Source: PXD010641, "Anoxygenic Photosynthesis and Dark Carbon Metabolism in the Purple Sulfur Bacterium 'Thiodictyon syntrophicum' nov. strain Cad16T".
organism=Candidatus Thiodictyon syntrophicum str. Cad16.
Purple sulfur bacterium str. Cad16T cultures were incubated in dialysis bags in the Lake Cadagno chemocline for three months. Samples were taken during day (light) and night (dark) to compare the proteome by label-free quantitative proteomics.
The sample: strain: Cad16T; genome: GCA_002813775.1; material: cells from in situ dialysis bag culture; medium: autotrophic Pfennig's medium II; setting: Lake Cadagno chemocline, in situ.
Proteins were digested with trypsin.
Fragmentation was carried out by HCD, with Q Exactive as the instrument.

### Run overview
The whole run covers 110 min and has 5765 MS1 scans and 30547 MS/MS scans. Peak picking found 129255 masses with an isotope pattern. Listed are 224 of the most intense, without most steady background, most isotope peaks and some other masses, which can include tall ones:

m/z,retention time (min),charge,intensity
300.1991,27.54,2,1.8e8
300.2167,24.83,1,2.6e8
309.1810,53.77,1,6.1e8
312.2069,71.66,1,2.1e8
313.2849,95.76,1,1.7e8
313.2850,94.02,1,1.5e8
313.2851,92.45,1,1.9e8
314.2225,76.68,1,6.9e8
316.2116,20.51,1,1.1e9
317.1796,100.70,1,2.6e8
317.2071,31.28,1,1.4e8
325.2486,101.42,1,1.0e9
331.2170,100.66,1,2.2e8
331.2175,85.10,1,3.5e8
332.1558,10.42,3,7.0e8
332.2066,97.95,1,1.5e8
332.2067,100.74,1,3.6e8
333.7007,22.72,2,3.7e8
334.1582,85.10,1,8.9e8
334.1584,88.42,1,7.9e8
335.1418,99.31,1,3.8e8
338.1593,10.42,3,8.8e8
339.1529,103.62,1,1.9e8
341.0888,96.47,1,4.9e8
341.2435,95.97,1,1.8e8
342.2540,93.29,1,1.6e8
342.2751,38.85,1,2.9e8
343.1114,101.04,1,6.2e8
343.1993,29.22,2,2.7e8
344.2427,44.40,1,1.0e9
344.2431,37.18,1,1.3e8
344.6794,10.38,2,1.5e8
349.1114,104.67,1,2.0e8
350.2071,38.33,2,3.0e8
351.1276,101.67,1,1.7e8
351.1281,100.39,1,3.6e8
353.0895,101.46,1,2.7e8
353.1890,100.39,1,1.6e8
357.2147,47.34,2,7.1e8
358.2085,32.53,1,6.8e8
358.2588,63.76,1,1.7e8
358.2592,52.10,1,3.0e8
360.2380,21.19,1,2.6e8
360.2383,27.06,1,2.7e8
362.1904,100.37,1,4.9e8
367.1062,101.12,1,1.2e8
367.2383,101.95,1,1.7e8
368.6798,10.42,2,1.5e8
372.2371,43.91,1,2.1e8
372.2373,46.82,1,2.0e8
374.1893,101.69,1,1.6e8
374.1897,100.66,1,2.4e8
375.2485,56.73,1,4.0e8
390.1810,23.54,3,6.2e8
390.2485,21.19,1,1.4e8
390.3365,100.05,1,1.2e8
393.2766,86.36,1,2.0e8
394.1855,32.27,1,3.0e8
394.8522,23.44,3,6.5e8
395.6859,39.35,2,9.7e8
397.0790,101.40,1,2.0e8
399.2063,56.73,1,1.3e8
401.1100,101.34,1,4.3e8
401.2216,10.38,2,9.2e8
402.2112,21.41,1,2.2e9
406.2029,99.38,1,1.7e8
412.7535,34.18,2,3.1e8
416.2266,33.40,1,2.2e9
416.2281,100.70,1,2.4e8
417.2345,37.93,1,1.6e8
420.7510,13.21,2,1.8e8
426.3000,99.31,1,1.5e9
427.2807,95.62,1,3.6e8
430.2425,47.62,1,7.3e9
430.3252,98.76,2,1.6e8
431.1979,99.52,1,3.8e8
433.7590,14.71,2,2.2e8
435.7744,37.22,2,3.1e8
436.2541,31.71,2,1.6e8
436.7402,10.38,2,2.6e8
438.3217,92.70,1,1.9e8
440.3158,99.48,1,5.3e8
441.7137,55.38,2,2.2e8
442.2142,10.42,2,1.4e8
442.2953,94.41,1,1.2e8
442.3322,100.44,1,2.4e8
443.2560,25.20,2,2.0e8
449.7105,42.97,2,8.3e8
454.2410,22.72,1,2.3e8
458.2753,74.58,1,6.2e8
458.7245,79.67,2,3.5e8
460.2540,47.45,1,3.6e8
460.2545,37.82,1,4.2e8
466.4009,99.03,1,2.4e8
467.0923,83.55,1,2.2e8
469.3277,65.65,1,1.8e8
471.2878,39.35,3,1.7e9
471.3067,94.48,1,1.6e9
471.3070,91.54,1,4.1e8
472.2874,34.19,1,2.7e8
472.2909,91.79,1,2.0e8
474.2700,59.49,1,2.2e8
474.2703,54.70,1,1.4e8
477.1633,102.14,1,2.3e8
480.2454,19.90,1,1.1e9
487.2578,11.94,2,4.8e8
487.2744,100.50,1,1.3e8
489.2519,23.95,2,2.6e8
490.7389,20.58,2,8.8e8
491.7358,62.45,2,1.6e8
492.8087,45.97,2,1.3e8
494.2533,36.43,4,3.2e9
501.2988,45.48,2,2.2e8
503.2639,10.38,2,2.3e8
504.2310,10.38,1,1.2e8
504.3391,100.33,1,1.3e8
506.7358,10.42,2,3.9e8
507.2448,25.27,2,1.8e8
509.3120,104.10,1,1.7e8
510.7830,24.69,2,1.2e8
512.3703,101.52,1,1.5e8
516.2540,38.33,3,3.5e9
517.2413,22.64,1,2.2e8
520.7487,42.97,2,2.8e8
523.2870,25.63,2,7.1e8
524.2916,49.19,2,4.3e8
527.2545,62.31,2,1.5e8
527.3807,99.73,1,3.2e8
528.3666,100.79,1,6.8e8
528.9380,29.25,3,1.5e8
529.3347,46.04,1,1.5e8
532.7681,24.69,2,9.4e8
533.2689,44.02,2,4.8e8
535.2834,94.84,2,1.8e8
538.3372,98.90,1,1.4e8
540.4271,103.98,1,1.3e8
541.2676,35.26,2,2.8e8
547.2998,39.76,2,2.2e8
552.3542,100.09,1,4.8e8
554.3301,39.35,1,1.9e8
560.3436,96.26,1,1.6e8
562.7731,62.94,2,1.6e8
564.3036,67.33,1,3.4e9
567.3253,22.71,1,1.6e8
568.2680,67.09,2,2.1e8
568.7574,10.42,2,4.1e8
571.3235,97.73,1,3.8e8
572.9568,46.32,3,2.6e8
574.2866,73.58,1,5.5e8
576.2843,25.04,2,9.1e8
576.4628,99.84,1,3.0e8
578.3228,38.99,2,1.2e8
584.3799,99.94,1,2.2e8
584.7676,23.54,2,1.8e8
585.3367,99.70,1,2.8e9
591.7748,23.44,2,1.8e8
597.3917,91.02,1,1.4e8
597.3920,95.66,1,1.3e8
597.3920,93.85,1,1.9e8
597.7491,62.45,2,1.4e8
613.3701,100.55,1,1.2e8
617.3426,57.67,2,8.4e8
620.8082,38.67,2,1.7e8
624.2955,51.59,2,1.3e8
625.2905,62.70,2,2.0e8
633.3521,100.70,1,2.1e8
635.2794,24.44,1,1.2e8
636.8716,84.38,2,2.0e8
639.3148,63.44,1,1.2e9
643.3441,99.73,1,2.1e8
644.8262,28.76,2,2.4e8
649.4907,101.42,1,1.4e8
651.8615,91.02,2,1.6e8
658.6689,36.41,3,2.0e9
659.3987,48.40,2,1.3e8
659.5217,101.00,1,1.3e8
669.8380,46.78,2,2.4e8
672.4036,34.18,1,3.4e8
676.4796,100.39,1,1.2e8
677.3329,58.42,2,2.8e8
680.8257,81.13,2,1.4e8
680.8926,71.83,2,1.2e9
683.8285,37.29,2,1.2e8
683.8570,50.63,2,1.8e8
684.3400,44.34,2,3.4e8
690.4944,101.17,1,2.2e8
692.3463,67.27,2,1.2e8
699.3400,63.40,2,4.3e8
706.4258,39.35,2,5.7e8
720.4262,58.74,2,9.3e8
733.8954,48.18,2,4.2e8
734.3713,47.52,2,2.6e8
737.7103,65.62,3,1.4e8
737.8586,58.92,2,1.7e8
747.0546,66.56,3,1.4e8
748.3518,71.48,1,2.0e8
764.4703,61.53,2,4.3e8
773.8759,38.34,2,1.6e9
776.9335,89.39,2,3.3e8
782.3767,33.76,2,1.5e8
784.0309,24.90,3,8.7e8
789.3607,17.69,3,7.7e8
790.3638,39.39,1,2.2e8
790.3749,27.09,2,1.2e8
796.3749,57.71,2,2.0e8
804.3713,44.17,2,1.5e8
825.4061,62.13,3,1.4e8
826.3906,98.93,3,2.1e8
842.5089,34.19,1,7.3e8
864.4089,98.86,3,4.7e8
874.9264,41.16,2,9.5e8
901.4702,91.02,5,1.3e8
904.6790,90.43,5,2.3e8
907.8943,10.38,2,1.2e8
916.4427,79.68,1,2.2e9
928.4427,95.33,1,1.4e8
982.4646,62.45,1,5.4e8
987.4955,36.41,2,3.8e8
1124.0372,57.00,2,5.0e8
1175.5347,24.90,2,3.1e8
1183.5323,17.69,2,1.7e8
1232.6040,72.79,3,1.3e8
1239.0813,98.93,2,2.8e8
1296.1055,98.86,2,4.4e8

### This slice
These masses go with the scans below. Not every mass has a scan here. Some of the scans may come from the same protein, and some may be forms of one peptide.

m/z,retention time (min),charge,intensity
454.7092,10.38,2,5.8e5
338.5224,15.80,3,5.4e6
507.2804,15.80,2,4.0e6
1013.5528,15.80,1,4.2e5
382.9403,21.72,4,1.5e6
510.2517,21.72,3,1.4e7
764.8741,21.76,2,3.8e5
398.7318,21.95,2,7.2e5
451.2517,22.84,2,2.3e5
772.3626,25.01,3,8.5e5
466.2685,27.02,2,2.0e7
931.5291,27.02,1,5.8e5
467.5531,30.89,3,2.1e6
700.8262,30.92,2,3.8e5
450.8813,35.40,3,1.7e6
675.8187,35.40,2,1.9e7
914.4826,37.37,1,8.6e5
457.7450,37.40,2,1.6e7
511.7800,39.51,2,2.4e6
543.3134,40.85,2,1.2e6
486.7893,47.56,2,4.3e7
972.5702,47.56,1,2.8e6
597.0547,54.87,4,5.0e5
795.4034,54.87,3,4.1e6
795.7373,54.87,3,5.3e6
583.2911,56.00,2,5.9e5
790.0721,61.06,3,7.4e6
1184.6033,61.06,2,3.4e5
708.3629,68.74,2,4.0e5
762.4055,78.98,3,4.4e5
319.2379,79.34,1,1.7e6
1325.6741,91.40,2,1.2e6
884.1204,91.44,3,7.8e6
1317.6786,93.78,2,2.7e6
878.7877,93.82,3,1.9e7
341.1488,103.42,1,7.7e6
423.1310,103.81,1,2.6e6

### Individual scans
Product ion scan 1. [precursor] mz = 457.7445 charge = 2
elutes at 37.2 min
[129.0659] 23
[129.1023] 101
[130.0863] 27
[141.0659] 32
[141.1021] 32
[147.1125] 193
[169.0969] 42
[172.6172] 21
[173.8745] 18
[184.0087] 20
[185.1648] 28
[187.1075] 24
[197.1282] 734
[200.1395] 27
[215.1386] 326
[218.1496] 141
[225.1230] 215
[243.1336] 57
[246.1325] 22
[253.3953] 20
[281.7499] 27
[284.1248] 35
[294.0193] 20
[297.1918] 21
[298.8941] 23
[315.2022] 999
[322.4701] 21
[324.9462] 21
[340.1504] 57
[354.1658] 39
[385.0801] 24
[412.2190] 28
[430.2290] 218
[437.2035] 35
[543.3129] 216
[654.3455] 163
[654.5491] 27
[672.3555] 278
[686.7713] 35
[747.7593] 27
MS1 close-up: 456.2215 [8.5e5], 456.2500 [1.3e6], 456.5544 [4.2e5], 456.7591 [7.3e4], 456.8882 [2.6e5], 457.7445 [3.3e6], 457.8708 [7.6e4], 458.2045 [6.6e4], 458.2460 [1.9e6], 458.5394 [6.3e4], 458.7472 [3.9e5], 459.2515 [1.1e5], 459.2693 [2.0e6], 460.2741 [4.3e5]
Sequences that fit:
1. ELELDPAK (confidence 99%)
Peak labels:
mz,ion
129.1023,y1-H2O
130.0863,y1-NH3
141.1021,int(PA-CO)
147.1125,y1
169.0969,int(PA)
200.1395,y2-H2O
215.1386,a2
218.1496,y2
225.1230,b2-H2O
243.1336,b2
284.1248,int(DPA)
297.1918,y3-H2O
315.2022,y3
354.1658,b3-H2O
412.2190,y4-H2O
430.2290,y4
543.3129,y5
654.3455,y6-H2O
672.3555,y6

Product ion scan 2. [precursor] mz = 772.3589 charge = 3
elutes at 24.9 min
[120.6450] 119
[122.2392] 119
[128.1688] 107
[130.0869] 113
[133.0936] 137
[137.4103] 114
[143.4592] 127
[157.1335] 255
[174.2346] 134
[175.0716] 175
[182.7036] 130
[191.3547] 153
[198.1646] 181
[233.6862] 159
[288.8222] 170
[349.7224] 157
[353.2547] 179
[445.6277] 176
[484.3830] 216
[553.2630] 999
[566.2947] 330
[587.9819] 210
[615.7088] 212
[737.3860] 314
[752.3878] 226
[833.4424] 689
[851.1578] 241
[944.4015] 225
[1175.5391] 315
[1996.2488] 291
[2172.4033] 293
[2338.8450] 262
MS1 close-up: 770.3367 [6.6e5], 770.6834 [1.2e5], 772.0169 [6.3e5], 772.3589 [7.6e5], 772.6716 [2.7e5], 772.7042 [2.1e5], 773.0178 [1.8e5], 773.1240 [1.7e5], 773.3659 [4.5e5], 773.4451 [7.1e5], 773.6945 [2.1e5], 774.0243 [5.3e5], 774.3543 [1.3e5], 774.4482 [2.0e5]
Sequences that fit: none found

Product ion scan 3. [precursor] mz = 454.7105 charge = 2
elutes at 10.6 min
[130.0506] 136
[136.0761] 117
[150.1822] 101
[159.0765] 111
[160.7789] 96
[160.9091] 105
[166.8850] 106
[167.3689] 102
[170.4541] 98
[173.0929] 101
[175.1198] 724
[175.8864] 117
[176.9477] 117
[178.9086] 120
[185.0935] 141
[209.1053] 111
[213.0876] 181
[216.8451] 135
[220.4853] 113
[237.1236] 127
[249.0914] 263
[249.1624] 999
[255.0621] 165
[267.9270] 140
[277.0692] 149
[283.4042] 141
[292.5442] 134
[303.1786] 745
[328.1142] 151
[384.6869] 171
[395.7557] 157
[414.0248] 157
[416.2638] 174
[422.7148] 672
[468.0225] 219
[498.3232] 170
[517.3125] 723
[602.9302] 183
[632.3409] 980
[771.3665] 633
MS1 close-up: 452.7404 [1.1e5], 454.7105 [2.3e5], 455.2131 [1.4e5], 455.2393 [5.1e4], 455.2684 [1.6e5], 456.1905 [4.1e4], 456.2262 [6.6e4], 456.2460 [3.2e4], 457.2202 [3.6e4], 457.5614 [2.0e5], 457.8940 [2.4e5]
Sequences that fit:
1. M(ox)EDTLQR (confidence 90%)
Peak labels:
mz,ion
175.1198,y1
213.0876,b2-CH4SO
249.0914,a2
303.1786,y2
328.1142,b3-CH4SO
416.2638,y3
422.7148,parent-CH4SO 2+
517.3125,y4
632.3409,y5

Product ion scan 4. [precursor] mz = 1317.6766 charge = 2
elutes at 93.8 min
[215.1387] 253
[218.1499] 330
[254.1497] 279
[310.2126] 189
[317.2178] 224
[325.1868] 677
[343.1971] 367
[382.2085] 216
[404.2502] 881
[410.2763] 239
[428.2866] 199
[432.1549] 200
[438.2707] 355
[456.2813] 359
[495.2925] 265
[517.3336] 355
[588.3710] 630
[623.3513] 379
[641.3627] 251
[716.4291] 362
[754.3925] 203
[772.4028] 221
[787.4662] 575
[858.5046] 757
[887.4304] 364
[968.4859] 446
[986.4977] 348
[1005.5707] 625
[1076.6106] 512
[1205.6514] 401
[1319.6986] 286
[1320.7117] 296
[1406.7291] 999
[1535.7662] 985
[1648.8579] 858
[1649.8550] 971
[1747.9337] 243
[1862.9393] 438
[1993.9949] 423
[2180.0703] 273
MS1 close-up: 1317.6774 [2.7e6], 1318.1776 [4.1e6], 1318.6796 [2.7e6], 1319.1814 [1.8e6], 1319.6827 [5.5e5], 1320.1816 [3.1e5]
Sequences that fit:
1. AGLTLGQMDVIESNEAFAAQALSVAK (confidence 99%)
Peak labels:
mz,ion
215.1387,int(LT)
218.1499,y2
317.2178,y3
325.1868,b4-H2O
343.1971,b4
404.2502,y4
428.2866,a5
432.1549,int(GQMD)
438.2707,b5-H2O
456.2813,b5
495.2925,b6-H2O
517.3336,y5
588.3710,y6
623.3513,b7-H2O
641.3627,b7
716.4291,y7
754.3925,b8-H2O
772.4028,b8
787.4662,y8
858.5046,y9
887.4304,b9
968.4859,b10-H2O
986.4977,b10
1005.5707,y10
1076.6106,y11
1205.6514,y12
1319.6986,y13
1320.7117,y13 M+1
1406.7291,y14
1535.7662,y15
1648.8579,y16
1649.8550,y16 M+1
1747.9337,y17
1862.9393,y18
1993.9949,y19

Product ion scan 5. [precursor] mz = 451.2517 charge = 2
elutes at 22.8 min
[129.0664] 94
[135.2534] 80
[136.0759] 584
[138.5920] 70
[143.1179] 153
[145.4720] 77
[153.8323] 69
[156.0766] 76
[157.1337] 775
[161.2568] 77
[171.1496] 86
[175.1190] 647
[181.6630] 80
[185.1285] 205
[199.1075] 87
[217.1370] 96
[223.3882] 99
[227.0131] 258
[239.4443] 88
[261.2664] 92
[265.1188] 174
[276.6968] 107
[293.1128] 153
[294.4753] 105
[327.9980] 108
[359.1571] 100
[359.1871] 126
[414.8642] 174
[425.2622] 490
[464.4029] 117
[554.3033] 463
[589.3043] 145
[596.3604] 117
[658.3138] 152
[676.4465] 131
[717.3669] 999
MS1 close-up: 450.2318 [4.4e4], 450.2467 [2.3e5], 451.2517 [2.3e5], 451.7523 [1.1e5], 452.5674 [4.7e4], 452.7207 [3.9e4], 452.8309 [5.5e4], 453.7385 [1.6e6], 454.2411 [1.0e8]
Sequences that fit:
1. AIYELHR (confidence 45%)
Peak labels:
mz,ion
136.0759,Imm-Y
157.1337,a2
175.1190,y1
185.1285,b2
265.1188,int(YE-CO)
293.1128,int(YE)
359.1871,y5 2+
425.2622,y3
554.3033,y4
717.3669,y5

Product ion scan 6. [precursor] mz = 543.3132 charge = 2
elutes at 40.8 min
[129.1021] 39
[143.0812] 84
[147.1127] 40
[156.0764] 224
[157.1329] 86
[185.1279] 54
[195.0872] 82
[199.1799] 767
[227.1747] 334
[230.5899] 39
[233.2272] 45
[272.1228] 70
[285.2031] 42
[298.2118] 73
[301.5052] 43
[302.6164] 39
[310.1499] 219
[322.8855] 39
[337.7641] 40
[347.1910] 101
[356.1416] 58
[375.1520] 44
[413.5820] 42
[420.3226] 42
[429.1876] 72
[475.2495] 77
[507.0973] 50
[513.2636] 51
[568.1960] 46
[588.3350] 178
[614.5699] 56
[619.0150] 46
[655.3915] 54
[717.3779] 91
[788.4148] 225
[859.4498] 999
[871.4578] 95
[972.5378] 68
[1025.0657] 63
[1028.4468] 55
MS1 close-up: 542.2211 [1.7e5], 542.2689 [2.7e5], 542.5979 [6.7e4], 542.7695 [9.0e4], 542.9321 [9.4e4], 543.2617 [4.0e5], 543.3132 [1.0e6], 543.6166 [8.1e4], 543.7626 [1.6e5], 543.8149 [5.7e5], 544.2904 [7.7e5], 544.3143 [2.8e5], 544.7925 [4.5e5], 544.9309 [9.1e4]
Sequences that fit:
1. LLAAELQAEK (confidence 99%)
Peak labels:
mz,ion
129.1021,y1-H2O
143.0812,int(AA)
147.1127,y1
157.1329,int(LA-CO)
185.1279,int(LA)
199.1799,a2
227.1747,b2
272.1228,int(AAE)
298.2118,b3
347.1910,y3
475.2495,y4
588.3350,y5
717.3779,y6
788.4148,y7
859.4498,y8
972.5378,y9

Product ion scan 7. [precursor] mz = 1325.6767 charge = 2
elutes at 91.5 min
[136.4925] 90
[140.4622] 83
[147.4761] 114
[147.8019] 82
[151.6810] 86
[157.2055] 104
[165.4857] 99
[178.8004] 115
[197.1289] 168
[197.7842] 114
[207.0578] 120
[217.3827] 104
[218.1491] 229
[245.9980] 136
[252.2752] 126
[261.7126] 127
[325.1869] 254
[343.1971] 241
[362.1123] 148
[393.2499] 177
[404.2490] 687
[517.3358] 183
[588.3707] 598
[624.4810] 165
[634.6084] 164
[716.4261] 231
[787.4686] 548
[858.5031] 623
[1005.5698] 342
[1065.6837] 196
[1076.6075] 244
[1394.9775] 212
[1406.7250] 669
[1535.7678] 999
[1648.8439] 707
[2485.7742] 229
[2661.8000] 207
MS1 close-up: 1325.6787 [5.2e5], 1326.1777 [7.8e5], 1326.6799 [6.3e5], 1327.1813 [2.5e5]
Relative to scan 4, the neutral mass is about 16.00 Da heavier. Shared peaks include scan 4's y7, y8, y9, y10, y11, y14, y15 and y16.
Sequences that fit:
1. AGLTLGQM(ox)DVIESNEAFAAQALSVAK (confidence 99%)
Peak labels:
mz,ion
218.1491,y2
325.1869,b4-H2O
343.1971,b4
404.2490,y4
517.3358,y5
588.3707,y6
716.4261,y7
787.4686,y8
858.5031,y9
1005.5698,y10
1076.6075,y11
1406.7250,y14
1535.7678,y15
1648.8439,y16

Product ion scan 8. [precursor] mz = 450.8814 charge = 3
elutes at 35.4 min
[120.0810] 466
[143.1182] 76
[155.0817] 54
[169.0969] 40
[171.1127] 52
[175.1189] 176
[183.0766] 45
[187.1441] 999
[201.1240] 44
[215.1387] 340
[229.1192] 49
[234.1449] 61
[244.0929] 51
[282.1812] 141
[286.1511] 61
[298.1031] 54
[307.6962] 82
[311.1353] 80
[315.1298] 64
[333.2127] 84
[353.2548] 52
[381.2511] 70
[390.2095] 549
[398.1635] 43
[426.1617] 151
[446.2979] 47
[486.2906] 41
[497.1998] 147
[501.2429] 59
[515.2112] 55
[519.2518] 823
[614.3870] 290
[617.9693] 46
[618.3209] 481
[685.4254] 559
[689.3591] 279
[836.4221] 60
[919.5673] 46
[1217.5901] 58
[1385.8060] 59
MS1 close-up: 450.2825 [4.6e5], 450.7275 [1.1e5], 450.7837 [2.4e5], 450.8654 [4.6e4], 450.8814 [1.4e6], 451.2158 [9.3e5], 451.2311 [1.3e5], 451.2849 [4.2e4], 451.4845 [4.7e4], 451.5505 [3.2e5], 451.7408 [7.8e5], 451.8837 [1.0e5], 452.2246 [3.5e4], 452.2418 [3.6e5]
Sequences that fit:
1. EAQDAFAVESQR (confidence 99%)
Peak labels:
mz,ion
120.0810,Imm-F
143.1182,int(AV-CO)
171.1127,int(AV)
175.1189,y1
183.0766,b2-H2O
201.1240,int(VE-CO)
229.1192,int(VE)
244.0929,int(QD)
286.1511,y2-NH3
311.1353,b3-H2O
315.1298,int(AQD)
390.2095,y3
426.1617,b4-H2O
497.1998,b5-H2O
501.2429,y4-H2O
515.2112,b5
519.2518,y4
618.3209,y5
689.3591,y6
836.4221,y7

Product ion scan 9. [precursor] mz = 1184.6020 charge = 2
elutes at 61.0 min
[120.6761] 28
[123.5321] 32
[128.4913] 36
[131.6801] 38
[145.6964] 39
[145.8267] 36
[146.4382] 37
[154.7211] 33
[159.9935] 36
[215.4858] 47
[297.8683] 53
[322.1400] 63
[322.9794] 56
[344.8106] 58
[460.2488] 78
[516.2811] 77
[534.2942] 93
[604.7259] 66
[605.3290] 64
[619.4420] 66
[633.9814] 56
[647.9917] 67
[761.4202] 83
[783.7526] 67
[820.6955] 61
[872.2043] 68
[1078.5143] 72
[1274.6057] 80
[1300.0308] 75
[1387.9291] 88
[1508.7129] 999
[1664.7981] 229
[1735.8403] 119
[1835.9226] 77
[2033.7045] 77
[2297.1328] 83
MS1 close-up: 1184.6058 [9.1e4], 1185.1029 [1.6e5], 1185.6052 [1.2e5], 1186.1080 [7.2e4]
Sequences that fit:
1. LVSYAVAGVPHETMGEGPIPSTR (confidence 90%)
Peak labels:
mz,ion
322.1400,int(SYA)
460.2488,y4
516.2811,b5-H2O
534.2942,b5
761.4202,b8
1078.5143,y21 2+
1274.6057,y12
1508.7129,y14
1664.7981,y16
1735.8403,y17

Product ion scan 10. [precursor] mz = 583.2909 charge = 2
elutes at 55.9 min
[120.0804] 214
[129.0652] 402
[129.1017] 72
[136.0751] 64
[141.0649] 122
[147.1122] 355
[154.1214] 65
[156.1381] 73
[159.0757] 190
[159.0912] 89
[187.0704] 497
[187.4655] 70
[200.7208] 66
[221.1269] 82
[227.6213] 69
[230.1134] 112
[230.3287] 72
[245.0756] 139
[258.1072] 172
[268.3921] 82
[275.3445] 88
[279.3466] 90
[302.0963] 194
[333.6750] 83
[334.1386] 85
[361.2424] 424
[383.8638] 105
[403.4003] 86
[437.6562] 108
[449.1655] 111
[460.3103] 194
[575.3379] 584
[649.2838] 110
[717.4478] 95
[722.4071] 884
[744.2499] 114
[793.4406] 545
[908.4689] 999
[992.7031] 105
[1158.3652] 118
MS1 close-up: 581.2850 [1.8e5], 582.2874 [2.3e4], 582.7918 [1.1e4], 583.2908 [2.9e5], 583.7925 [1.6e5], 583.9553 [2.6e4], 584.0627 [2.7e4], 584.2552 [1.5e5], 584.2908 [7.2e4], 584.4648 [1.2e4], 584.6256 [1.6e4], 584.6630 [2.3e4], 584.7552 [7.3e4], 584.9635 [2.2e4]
Sequences that fit:
1. AGEDAFDVTLK (confidence 99%)
Peak labels:
mz,ion
120.0804,Imm-F
129.0652,b2
129.1017,y1-H2O
147.1122,y1
159.0757,int(GE-CO)
187.0704,int(GE)
230.1134,a3
245.0756,int(ED)
258.1072,b3
302.0963,int(GED)
334.1386,int(DAF)
361.2424,y3
449.1655,int(DAFD)
460.3103,y4
575.3379,y5
722.4071,y6
793.4406,y7
908.4689,y8

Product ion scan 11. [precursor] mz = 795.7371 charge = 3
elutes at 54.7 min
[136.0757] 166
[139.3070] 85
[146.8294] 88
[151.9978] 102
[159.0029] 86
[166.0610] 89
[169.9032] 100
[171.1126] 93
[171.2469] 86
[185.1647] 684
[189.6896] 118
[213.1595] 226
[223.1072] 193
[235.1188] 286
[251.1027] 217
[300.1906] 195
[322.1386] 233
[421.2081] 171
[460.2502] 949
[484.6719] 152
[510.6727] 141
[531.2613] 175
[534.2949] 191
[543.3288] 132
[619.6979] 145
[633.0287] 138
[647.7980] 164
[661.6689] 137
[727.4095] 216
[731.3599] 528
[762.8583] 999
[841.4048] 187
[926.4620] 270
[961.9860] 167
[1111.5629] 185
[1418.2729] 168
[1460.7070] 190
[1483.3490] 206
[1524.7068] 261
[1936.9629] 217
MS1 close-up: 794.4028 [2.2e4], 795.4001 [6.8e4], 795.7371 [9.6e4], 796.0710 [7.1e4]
Sequences that fit:
1. LVSYAVAGVPHETM(ox)GEGPIPSTR selected as M+1 (confidence 90%)
Peak labels:
mz,ion
136.0757,Imm-Y
171.1126,int(AV)
185.1647,a2
213.1595,b2
223.1072,int(SY-CO)
235.1188,int(PH)
251.1027,int(SY)
300.1906,b3
322.1386,int(SYA)
421.2081,int(VSYA)
460.2502,y4
534.2949,b5
727.4095,y7
762.8583,y14 2+
1460.7070,y14-CH4SO
1524.7068,y14

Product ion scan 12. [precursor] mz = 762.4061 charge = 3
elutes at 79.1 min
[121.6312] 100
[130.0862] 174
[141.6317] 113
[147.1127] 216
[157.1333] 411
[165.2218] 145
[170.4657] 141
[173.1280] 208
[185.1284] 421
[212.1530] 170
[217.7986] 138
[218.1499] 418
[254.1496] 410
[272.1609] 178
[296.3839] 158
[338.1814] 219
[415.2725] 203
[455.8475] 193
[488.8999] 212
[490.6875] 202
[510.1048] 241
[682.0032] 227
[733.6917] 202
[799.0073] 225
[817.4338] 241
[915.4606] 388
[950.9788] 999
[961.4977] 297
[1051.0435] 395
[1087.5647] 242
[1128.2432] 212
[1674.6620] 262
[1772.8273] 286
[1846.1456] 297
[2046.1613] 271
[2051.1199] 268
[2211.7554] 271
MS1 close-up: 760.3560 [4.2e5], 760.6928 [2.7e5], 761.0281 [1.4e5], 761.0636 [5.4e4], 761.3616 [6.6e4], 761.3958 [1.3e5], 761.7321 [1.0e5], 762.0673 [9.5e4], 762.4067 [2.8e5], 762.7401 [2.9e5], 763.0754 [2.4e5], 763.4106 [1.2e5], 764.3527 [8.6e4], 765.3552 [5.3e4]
Sequences that fit:
1. IASLAEEEQDRIIQTALADAK (confidence 90%)
Peak labels:
mz,ion
130.0862,y1-NH3
147.1127,y1
157.1333,a2
185.1284,b2
218.1499,y2
254.1496,b3-H2O
272.1609,b3
817.4338,y8
915.4606,y16 2+
950.9788,y17 2+
1051.0435,y19 2+

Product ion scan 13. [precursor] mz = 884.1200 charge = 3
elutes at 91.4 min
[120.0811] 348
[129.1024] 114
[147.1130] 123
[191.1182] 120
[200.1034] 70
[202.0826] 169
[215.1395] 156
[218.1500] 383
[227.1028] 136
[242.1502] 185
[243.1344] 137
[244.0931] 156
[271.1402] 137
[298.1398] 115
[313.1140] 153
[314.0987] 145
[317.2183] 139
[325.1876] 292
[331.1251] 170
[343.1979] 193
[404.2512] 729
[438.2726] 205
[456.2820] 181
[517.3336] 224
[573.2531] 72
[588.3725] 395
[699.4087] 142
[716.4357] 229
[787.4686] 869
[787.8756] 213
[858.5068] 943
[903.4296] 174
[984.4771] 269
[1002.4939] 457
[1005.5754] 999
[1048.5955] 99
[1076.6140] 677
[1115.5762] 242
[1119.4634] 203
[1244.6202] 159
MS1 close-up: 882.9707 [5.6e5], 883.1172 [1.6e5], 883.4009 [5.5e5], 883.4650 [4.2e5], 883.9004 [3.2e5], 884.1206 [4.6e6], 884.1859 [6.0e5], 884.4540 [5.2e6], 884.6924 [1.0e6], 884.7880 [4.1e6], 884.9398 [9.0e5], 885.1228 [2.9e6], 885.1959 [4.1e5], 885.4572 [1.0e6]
Same neutral mass as scan 7, in a different charge state and at about the same time. The peaks in common include scan 7's y4, y5, y6, y7, y8, y9, y10 and y11.
Sequences that fit:
1. AGLTLGQM(ox)DVIESNEAFAAQALSVAK (confidence 99%)
Peak labels:
mz,ion
120.0811,Imm-F
129.1024,y1-H2O
147.1130,y1
200.1034,int(AQ)
202.0826,int(SN)
215.1395,int(LT)
218.1500,y2
242.1502,b3
243.1344,int(IE)
244.0931,int(NE)
271.1402,int(AAQ)
313.1140,int(ESN-H2O)
317.2183,y3
325.1876,b4-H2O
331.1251,int(ESN)
343.1979,b4
404.2512,y4
438.2726,b5-H2O
456.2820,b5
517.3336,y5
588.3725,y6
699.4087,y7-NH3
716.4357,y7
787.4686,y8
858.5068,y9
903.4296,b9
984.4771,b10-H2O
1002.4939,b10
1005.5754,y10
1076.6140,y11
1115.5762,b11
1244.6202,b12

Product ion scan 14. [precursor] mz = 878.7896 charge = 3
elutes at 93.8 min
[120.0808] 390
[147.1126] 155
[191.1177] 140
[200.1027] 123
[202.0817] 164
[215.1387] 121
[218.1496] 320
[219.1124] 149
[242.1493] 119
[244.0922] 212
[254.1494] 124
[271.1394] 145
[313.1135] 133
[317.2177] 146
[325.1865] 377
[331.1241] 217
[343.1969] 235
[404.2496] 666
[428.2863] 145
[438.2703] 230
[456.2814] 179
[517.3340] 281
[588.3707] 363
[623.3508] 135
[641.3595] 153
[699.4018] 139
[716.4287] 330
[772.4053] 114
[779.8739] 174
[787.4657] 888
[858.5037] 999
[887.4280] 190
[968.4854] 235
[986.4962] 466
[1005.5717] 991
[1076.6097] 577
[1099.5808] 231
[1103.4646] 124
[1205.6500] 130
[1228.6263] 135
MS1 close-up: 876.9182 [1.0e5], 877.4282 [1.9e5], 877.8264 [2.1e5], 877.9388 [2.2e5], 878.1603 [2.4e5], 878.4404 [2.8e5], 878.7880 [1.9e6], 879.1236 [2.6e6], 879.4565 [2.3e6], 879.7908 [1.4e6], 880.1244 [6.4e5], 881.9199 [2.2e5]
Same neutral mass as scan 4, in a different charge state and at about the same time. Recurring here: that scan's y5, y6, y7, y8, y9, y10, y11 and y12.
Sequences that fit:
1. AGLTLGQMDVIESNEAFAAQALSVAK (confidence 99%)
Peak labels:
mz,ion
120.0808,Imm-F
147.1126,y1
191.1177,int(AF-CO)
200.1027,int(AQ)
202.0817,int(SN)
215.1387,int(LT)
218.1496,y2
219.1124,int(AF)
242.1493,b3
244.0922,int(NE)
271.1394,int(AAQ)
313.1135,int(ESN-H2O)
317.2177,y3
325.1865,b4-H2O
331.1241,int(ESN)
343.1969,b4
404.2496,y4
428.2863,a5
438.2703,b5-H2O
456.2814,b5
517.3340,y5
588.3707,y6
623.3508,b7-H2O
641.3595,b7
699.4018,y7-NH3
716.4287,y7
772.4053,b8
787.4657,y8
858.5037,y9
887.4280,b9
968.4854,b10-H2O
986.4962,b10
1005.5717,y10
1076.6097,y11
1099.5808,b11
1205.6500,y12
1228.6263,b12

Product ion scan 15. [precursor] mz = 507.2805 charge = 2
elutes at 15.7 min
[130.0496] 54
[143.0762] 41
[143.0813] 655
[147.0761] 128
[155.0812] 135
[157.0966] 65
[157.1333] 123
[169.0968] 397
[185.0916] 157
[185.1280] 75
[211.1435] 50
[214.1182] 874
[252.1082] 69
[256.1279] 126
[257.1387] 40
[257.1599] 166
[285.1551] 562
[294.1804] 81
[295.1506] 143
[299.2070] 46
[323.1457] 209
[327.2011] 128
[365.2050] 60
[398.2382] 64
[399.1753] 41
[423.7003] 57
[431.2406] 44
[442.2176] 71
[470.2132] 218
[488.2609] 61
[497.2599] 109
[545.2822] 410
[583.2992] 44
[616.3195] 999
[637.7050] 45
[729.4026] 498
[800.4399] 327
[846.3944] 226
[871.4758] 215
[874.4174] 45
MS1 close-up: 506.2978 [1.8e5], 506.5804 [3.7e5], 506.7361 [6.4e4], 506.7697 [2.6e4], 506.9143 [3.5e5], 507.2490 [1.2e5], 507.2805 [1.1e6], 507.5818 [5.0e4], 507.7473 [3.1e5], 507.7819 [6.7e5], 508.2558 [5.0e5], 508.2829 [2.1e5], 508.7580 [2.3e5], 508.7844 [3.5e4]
Sequences that fit:
1. AAAAIAGGHFK (confidence 99%)
Peak labels:
mz,ion
143.0813,b2
157.1333,int(AI-CO)
185.1280,int(AI)
214.1182,b3
252.1082,int(GGH)
257.1599,a4
285.1551,b4
294.1804,y2
323.1457,int(AGGH)
327.2011,int(AAAI)
365.2050,y7 2+
398.2382,b5
399.1753,int(GGHF)
431.2406,y3
488.2609,y4
545.2822,y5
616.3195,y6
729.4026,y7
800.4399,y8
871.4758,y9

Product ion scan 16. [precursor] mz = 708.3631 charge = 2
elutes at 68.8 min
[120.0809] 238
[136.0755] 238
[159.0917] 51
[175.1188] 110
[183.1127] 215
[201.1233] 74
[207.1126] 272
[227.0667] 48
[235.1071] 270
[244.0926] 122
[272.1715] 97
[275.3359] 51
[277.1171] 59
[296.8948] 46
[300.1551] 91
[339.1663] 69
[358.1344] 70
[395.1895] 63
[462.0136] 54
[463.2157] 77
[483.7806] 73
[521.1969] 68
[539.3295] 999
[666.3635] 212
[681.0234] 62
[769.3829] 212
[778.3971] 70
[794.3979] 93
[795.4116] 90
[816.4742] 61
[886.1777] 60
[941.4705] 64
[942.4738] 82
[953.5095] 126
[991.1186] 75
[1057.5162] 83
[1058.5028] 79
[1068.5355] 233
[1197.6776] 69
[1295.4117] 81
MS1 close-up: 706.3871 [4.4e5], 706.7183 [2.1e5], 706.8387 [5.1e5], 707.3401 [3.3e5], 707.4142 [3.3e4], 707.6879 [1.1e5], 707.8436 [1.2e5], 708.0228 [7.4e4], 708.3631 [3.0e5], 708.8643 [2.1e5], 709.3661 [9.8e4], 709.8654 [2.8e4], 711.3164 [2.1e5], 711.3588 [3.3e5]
Sequences that fit:
1. YALDAIDDPGLPR (confidence 99%)
Peak labels:
mz,ion
136.0755,Imm-Y
175.1188,y1
207.1126,a2
235.1071,b2
272.1715,y2
300.1551,int(ALD)
463.2157,b4
539.3295,y5
769.3829,y7
953.5095,y9
1068.5355,y10

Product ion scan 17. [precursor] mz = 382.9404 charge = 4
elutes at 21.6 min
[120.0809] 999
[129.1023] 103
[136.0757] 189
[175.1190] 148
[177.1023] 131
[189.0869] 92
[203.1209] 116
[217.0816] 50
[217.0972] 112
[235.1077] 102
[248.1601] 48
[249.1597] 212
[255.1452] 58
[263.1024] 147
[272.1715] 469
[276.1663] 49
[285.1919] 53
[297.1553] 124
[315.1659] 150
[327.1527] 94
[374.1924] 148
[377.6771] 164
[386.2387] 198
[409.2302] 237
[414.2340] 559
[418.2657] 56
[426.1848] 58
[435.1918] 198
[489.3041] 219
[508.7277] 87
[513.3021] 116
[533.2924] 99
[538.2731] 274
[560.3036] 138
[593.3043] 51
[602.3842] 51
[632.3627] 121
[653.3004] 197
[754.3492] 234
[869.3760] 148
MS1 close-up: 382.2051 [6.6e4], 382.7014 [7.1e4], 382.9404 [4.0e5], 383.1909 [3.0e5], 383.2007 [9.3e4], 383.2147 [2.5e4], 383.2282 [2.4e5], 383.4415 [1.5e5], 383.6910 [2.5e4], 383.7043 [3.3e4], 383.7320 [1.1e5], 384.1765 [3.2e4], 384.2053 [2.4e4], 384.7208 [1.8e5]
Sequences that fit:
1. KGEVVFDTDEHPR (confidence 99%)
Peak labels:
mz,ion
120.0809,Imm-F
175.1190,y1
189.0869,int(DT-CO)
217.0816,int(DT)
235.1077,int(FD-CO)
255.1452,y2-NH3
263.1024,int(FD)
272.1715,y2
297.1553,b3-H2O
315.1659,b3
327.1527,y5 2+
377.6771,y6 2+
386.2387,a4
409.2302,y3
414.2340,b4
426.1848,y7-H2O 2+
435.1918,y7 2+
508.7277,y8 2+
513.3021,b5
538.2731,y4
653.3004,y5
754.3492,y6
869.3760,y7

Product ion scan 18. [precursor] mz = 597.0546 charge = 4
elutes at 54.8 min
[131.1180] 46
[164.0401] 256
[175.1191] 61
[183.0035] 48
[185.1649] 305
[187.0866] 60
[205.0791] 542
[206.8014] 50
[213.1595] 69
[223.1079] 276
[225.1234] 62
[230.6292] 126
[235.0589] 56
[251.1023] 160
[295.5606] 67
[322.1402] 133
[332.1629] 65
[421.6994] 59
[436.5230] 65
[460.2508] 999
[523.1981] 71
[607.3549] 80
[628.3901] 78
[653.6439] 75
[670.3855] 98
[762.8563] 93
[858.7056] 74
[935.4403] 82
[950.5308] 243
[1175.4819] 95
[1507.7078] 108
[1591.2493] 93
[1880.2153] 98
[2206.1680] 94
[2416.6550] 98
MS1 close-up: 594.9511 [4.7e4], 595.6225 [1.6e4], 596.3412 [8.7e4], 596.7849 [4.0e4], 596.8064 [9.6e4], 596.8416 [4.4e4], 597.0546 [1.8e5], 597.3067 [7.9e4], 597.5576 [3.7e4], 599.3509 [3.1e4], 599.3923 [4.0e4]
Sequences that fit:
1. LVSYAVAGVPHETM(ox)GEGPIPSTR selected as M+1 (confidence 60%)
Peak labels:
mz,ion
175.1191,y1
185.1649,a2
213.1595,b2
230.6292,y4 2+
322.1402,int(SYA)
460.2508,y4
670.3855,y6
762.8563,y14 2+

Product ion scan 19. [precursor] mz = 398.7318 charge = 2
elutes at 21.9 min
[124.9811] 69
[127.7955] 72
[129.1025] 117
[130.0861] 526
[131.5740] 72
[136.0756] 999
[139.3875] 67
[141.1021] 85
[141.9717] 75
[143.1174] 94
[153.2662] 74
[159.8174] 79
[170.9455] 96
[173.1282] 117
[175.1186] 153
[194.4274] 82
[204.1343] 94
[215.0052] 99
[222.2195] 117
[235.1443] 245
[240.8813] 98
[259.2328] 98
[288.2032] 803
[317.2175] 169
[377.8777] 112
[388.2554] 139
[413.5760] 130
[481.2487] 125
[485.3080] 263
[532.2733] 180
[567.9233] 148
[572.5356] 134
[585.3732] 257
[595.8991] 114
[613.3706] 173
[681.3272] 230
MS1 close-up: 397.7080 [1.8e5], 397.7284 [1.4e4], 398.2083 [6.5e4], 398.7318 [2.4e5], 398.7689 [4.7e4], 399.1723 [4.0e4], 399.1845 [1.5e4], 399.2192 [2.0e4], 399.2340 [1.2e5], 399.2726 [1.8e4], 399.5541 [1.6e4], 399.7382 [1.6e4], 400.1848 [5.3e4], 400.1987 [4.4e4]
Sequences that fit: no peptide assigned

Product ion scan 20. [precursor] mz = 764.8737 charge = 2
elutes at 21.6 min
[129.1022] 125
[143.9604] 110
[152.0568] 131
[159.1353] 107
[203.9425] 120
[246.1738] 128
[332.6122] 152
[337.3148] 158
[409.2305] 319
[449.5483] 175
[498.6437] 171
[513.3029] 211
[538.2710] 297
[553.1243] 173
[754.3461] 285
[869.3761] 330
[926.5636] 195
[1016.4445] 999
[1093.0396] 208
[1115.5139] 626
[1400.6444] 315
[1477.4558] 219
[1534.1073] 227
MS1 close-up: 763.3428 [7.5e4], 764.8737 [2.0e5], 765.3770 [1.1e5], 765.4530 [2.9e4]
Same neutral mass as scan 17, at another charge and at about the same time. Recurring here: scan 17's b5, y3, y4, y6 and y7.
Sequences that fit:
1. KGEVVFDTDEHPR (confidence 99%)
Peak labels:
mz,ion
409.2305,y3
513.3029,b5
538.2710,y4
754.3461,y6
869.3761,y7
1016.4445,y8
1115.5139,y9
1400.6444,y12

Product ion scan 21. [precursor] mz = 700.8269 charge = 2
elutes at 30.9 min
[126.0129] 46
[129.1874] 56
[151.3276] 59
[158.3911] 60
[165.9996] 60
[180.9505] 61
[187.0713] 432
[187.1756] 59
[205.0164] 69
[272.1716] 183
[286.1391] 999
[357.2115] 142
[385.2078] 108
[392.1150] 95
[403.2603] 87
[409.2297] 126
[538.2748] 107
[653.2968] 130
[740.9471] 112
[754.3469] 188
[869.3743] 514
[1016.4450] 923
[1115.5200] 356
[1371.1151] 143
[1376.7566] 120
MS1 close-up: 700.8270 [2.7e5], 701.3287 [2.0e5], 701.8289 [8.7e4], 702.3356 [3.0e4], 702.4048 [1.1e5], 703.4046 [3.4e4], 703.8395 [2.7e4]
Relative to scan 17, this peptide measures about 128.09 Da lighter. The peaks in common include scan 17's y2, y3, y4, y5, y6 and y7. Shifted by that mass: scan 17's b3 to 187.0713 (b2 here), b4 to 286.1391 (b3 here), b5 to 385.2078 (b4 here).
Sequences that fit:
1. GEVVFDTDEHPR (confidence 99%)
Peak labels:
mz,ion
187.0713,b2
272.1716,y2
286.1391,b3
357.2115,a4
385.2078,b4
409.2297,y3
538.2748,y4
653.2968,y5
754.3469,y6
869.3743,y7
1016.4450,y8
1115.5200,y9

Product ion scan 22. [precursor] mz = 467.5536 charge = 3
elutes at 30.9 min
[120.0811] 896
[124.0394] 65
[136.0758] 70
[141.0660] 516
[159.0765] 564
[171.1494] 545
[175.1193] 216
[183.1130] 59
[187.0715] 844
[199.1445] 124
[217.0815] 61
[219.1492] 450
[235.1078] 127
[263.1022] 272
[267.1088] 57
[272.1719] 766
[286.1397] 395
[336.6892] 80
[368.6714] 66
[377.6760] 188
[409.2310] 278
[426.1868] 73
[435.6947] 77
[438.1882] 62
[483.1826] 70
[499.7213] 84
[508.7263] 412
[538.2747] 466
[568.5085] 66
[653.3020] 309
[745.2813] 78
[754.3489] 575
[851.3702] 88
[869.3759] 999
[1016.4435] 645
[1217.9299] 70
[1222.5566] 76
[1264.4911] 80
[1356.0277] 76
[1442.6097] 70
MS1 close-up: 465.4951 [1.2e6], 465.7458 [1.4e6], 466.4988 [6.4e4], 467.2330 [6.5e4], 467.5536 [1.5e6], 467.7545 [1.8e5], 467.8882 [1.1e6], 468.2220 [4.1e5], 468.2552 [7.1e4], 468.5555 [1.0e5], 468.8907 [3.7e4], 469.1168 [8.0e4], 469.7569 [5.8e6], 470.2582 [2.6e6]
Same neutral mass as scan 21, in a different charge state and at about the same time. The peaks in common include that scan's b3, y2, y3, y4, y5, y6, y7 and y8.
Sequences that fit:
1. GEVVFDTDEHPR (confidence 99%)
Peak labels:
mz,ion
120.0811,Imm-F
159.0765,a2
171.1494,int(VV-CO)
175.1193,y1
187.0715,b2
199.1445,int(VV)
217.0815,int(DT)
235.1078,int(FD-CO)
263.1022,int(FD)
267.1088,int(EH)
272.1719,y2
286.1397,b3
368.6714,y6-H2O 2+
377.6760,y6 2+
409.2310,y3
426.1868,y7-H2O 2+
483.1826,int(TDEH)
499.7213,y8-H2O 2+
508.7263,y8 2+
538.2747,y4
653.3020,y5
754.3489,y6
851.3702,y7-H2O
869.3759,y7
1016.4435,y8

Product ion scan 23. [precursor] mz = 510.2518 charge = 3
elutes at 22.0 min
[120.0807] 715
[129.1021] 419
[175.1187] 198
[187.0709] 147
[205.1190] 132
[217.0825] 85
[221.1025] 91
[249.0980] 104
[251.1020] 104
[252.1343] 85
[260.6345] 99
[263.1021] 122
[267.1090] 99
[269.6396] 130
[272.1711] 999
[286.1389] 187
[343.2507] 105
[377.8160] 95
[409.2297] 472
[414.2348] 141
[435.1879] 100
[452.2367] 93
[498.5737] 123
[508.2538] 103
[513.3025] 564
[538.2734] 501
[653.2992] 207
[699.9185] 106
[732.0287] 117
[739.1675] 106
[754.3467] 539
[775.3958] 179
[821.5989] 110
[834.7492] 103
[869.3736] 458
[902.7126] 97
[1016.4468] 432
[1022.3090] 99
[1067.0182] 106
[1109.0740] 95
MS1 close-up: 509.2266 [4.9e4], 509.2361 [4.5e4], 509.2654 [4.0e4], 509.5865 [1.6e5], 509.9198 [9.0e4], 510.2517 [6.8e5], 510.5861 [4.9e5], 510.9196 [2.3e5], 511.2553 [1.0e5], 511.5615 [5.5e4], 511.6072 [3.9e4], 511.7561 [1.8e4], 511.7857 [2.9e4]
Same neutral mass as scan 20, at another charge and at about the same time. Recurring here: that scan's b5, y3, y4, y6, y7 and y8.
Sequences that fit:
1. KGEVVFDTDEHPR (confidence 99%)
Peak labels:
mz,ion
120.0807,Imm-F
175.1187,y1
187.0709,int(GE)
205.1190,y3 2+
217.0825,int(DT)
249.0980,int(EH-H2O)
260.6345,y4-H2O 2+
263.1021,int(FD)
267.1090,int(EH)
269.6396,y4 2+
272.1711,y2
286.1389,int(GEV)
409.2297,y3
414.2348,b4
435.1879,y7 2+
513.3025,b5
538.2734,y4
653.2992,y5
754.3467,y6
775.3958,b7
869.3736,y7
1016.4468,y8

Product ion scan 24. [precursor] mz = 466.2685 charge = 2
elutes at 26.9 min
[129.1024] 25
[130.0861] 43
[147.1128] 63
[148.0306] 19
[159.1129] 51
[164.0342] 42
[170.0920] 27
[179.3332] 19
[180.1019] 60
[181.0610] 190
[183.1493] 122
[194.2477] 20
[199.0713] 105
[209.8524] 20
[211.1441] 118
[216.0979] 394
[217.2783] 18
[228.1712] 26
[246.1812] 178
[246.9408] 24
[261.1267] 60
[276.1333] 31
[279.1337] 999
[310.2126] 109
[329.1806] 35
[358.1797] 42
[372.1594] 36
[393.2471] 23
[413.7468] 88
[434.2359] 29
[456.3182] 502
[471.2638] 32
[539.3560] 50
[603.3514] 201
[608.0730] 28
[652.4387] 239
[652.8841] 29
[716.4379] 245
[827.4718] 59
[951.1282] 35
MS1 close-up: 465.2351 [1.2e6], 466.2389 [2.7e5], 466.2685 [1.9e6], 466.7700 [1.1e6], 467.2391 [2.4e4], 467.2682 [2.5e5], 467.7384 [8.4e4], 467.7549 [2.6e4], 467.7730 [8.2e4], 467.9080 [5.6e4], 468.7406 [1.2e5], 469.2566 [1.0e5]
Sequences that fit:
1. SQIM(ox)PIVK (confidence 99%)
Peak labels:
mz,ion
129.1024,y1-H2O
130.0861,y1-NH3
147.1128,y1
183.1493,int(PI-CO)
199.0713,b2-NH3
211.1441,int(PI)
216.0979,b2
228.1712,y2-H2O
246.1812,y2
261.1267,int(IM(ox))
310.2126,int(PIV)
329.1806,b3
358.1797,int(IM(ox)P)
456.3182,y4
471.2638,int(IM(ox)PI)
539.3560,y5-CH4SO
603.3514,y5
652.4387,y6-CH4SO
716.4379,y6
827.4718,y7-NH3

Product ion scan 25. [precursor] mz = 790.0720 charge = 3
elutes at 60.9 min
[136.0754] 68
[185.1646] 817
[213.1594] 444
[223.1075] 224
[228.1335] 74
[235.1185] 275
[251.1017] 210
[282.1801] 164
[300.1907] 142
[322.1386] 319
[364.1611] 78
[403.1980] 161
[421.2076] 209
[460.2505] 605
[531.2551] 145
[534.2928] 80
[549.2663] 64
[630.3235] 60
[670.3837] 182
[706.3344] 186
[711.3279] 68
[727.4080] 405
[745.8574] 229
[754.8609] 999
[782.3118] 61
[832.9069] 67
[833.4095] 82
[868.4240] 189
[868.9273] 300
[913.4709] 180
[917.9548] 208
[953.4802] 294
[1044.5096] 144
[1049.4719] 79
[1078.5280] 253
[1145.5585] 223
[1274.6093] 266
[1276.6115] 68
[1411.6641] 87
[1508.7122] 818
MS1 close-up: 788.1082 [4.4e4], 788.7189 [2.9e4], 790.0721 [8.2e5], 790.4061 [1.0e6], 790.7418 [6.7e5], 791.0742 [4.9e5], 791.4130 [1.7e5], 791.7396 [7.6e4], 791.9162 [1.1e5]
Same neutral mass as scan 9, in a different charge state and at about the same time. Shared peaks include scan 9's b5, y4, y12, y14 and y21 2+.
Sequences that fit:
1. LVSYAVAGVPHETMGEGPIPSTR (confidence 99%)
Peak labels:
mz,ion
136.0754,Imm-Y
185.1646,a2
213.1594,b2
223.1075,int(SY-CO)
228.1335,int(VAG)
235.1185,int(PH)
251.1017,int(SY)
282.1801,b3-H2O
300.1907,b3
322.1386,int(SYA)
364.1611,int(PHE)
421.2076,int(VSYA)
460.2505,y4
534.2928,b5
670.3837,y6
706.3344,y13 2+
727.4080,y7
745.8574,y14-H2O 2+
754.8609,y14 2+
832.9069,y16 2+
833.4095,y16 2+ M+1
868.4240,y17 2+
868.9273,y17 2+ M+1
913.4709,y9
917.9548,y18 2+
953.4802,y19 2+
1044.5096,y10
1078.5280,y21 2+
1145.5585,y11
1274.6093,y12
1411.6641,y13
1508.7122,y14

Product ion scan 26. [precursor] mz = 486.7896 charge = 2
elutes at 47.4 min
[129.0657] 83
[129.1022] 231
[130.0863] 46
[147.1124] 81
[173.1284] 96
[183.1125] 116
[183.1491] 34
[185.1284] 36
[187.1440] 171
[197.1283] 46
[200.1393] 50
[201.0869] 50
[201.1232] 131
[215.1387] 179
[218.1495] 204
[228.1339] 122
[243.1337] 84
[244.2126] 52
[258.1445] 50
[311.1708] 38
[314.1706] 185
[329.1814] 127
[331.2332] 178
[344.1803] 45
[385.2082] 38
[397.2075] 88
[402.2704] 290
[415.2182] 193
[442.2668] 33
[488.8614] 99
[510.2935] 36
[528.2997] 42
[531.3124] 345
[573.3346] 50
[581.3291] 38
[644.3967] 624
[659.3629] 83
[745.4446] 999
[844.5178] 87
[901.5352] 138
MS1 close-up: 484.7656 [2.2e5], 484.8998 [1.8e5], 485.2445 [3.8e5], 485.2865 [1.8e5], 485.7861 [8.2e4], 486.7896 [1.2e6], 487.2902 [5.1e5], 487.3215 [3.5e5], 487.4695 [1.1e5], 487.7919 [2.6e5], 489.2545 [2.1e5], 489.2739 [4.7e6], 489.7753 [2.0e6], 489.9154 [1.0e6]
Sequences that fit:
1. AGVTLEALAK (confidence 99%)
Peak labels:
mz,ion
129.0657,b2
129.1022,y1-H2O
130.0863,y1-NH3
147.1124,y1
185.1284,int(AL)
187.1440,int(TL-CO)
197.1283,int(TL-H2O)
200.1393,a3
201.0869,int(EA)
201.1232,y2-NH3
215.1387,int(TL)
218.1495,y2
228.1339,b3
243.1337,int(LE)
258.1445,int(GVT)
311.1708,b4-H2O
314.1706,int(LEA)
329.1814,b4
331.2332,y3
344.1803,int(TLE)
385.2082,int(EALA)
402.2704,y4
415.2182,int(TLEA)
442.2668,b5
531.3124,y5
644.3967,y6
745.4446,y7
844.5178,y8
901.5352,y9

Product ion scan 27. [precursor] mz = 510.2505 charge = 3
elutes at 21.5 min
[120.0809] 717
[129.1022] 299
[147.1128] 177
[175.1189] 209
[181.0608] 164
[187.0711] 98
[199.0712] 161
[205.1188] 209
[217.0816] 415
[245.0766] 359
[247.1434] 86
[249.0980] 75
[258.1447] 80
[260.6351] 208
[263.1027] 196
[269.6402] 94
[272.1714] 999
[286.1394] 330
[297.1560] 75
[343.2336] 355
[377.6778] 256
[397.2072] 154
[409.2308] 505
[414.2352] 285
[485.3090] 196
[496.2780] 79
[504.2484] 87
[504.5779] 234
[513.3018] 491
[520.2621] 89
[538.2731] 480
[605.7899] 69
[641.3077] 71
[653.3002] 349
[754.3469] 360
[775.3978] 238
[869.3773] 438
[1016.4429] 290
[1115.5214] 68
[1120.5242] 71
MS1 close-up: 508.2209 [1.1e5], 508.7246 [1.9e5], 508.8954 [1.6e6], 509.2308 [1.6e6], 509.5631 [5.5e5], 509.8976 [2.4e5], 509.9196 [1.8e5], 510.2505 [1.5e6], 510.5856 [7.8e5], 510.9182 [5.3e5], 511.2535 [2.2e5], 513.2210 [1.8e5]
The same neutral mass as scan 17, in a different charge state and at about the same time. Recurring here: scan 17's y1, y2, y3, y4, y5, y6, y6 2+ and y7.
Sequences that fit:
1. KGEVVFDTDEHPR (confidence 99%)
Peak labels:
mz,ion
120.0809,Imm-F
175.1189,y1
187.0711,int(GE)
199.0712,int(DT-H2O)
205.1188,y3 2+
217.0816,int(DT)
245.0766,int(DE)
247.1434,int(VF)
260.6351,y4-H2O 2+
263.1027,int(FD)
269.6402,y4 2+
272.1714,y2
286.1394,int(GEV)
297.1560,b3-H2O
377.6778,y6 2+
397.2072,b4-NH3
409.2308,y3
414.2352,b4
485.3090,a5
496.2780,b5-NH3
504.2484,parent-H2O 3+
504.5779,parent-NH3 3+
513.3018,b5
520.2621,y4-H2O
538.2731,y4
653.3002,y5
754.3469,y6
775.3978,b7
869.3773,y7
1016.4429,y8
1115.5214,y9
1120.5242,b10

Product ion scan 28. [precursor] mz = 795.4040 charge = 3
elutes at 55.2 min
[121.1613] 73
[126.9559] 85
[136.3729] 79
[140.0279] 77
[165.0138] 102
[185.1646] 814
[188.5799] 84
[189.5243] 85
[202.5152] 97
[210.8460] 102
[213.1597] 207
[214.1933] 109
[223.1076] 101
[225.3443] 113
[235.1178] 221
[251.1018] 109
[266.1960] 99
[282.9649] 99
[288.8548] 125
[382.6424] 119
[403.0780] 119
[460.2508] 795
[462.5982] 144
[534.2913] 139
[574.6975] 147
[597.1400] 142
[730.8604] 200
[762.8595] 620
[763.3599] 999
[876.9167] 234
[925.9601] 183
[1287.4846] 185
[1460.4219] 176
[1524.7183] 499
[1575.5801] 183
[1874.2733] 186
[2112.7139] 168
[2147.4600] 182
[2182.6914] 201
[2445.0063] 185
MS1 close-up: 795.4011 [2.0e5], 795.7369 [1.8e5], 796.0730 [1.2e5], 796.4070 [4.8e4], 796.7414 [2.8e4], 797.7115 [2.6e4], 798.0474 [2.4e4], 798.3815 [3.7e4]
Relative to scan 25, the neutral mass is about 16.00 Da heavier. Recurring here: that scan's b2, b5 and y4. Moved by the same mass, divided by the ion's charge: that scan's y14 to 1524.7183, y14 2+ to 762.8595, y18 2+ to 925.9601.
Sequences that fit:
1. LVSYAVAGVPHETM(ox)GEGPIPSTR (confidence 60%)
Peak labels:
mz,ion
185.1646,a2
213.1597,b2
460.2508,y4
534.2913,b5
730.8604,y14-CH4SO 2+
762.8595,y14 2+
763.3599,y14 2+ M+1
925.9601,y18 2+
1524.7183,y14

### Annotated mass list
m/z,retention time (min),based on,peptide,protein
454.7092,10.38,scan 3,M(ox)EDTLQR,ATPase (A0A2K8UCZ3)
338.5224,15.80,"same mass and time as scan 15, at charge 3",AAAAIAGGHFK,Acetyl-CoA acetyltransferase (A0A2K8U520)
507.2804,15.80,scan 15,AAAAIAGGHFK,Acetyl-CoA acetyltransferase (A0A2K8U520)
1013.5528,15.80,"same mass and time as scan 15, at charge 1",AAAAIAGGHFK,Acetyl-CoA acetyltransferase (A0A2K8U520)
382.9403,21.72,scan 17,KGEVVFDTDEHPR,Acetyl-CoA acetyltransferase (A0A2K8U520)
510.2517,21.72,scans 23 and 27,KGEVVFDTDEHPR,Acetyl-CoA acetyltransferase (A0A2K8U520)
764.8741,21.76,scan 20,KGEVVFDTDEHPR,Acetyl-CoA acetyltransferase (A0A2K8U520)
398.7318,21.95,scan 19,unknown,-
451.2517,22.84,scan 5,AIYELHR (only a guess),"Acetyl-CoA acetyltransferase (A0A2K8U520), if the peptide is right"
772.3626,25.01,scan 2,unknown,-
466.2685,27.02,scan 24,SQIM(ox)PIVK,Acetyl-CoA acetyltransferase (A0A2K8U520)
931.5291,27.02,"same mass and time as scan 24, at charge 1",SQIM(ox)PIVK,Acetyl-CoA acetyltransferase (A0A2K8U520)
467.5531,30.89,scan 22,GEVVFDTDEHPR,Acetyl-CoA acetyltransferase (A0A2K8U520)
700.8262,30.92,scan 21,GEVVFDTDEHPR,Acetyl-CoA acetyltransferase (A0A2K8U520)
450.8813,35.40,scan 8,EAQDAFAVESQR,Acetyl-CoA acetyltransferase (A0A2K8U520)
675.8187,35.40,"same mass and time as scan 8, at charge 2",EAQDAFAVESQR,Acetyl-CoA acetyltransferase (A0A2K8U520)
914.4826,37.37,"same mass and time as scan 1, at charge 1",ELELDPAK,Acetyl-CoA acetyltransferase (A0A2K8U520)
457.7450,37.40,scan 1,ELELDPAK,Acetyl-CoA acetyltransferase (A0A2K8U520)
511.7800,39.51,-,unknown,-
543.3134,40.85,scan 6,LLAAELQAEK,ATPase (A0A2K8UCZ3)
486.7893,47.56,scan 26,AGVTLEALAK,Acetyl-CoA acetyltransferase (A0A2K8U520)
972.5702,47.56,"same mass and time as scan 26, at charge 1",AGVTLEALAK,Acetyl-CoA acetyltransferase (A0A2K8U520)
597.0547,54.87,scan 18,LVSYAVAGVPHETM(ox)GEGPIPSTR selected as M+1 (uncertain),"Acetyl-CoA acetyltransferase (A0A2K8U520), if the peptide is right"
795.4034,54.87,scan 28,LVSYAVAGVPHETM(ox)GEGPIPSTR (uncertain),"Acetyl-CoA acetyltransferase (A0A2K8U520), if the peptide is right"
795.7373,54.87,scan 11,LVSYAVAGVPHETM(ox)GEGPIPSTR selected as M+1,Acetyl-CoA acetyltransferase (A0A2K8U520)
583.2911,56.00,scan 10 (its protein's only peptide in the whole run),AGEDAFDVTLK,DUF4845 domain-containing protein (A0A2K8UH94) (rests on one peptide)
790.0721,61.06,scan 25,LVSYAVAGVPHETMGEGPIPSTR,Acetyl-CoA acetyltransferase (A0A2K8U520)
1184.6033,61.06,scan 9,LVSYAVAGVPHETMGEGPIPSTR,Acetyl-CoA acetyltransferase (A0A2K8U520)
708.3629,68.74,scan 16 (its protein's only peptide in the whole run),YALDAIDDPGLPR,Serine aminopeptidase S33 domain-containing protein (A0A2K8U969) (rests on one peptide)
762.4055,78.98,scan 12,IASLAEEEQDRIIQTALADAK,ATPase (A0A2K8UCZ3)
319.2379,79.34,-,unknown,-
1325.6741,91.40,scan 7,AGLTLGQM(ox)DVIESNEAFAAQALSVAK,Acetyl-CoA acetyltransferase (A0A2K8U520)
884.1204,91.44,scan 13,AGLTLGQM(ox)DVIESNEAFAAQALSVAK,Acetyl-CoA acetyltransferase (A0A2K8U520)
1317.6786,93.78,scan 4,AGLTLGQMDVIESNEAFAAQALSVAK,Acetyl-CoA acetyltransferase (A0A2K8U520)
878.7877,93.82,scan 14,AGLTLGQMDVIESNEAFAAQALSVAK,Acetyl-CoA acetyltransferase (A0A2K8U520)
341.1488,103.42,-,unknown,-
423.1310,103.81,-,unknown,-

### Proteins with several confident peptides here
- Scans 1, 4, 7, 8, 9, 11, 13, 14, 15, 17, 20, 21, 22, 23, 24, 25, 26 and 27: 9 peptides of Acetyl-CoA acetyltransferase (THSYN_06770, A0A2K8U520, Candidatus Thiodictyon). These scans cover residues 174-185, 187-205, 209-231, 276-298 and 304-337 of its 394 residues. Scans 5, 18 and 28 may belong here too.
- Scans 3, 6 and 12: 3 peptides of ATPase (THSYN_19660, A0A2K8UCZ3, Candidatus Thiodictyon). These scans cover residues 1-38 of its 105 residues.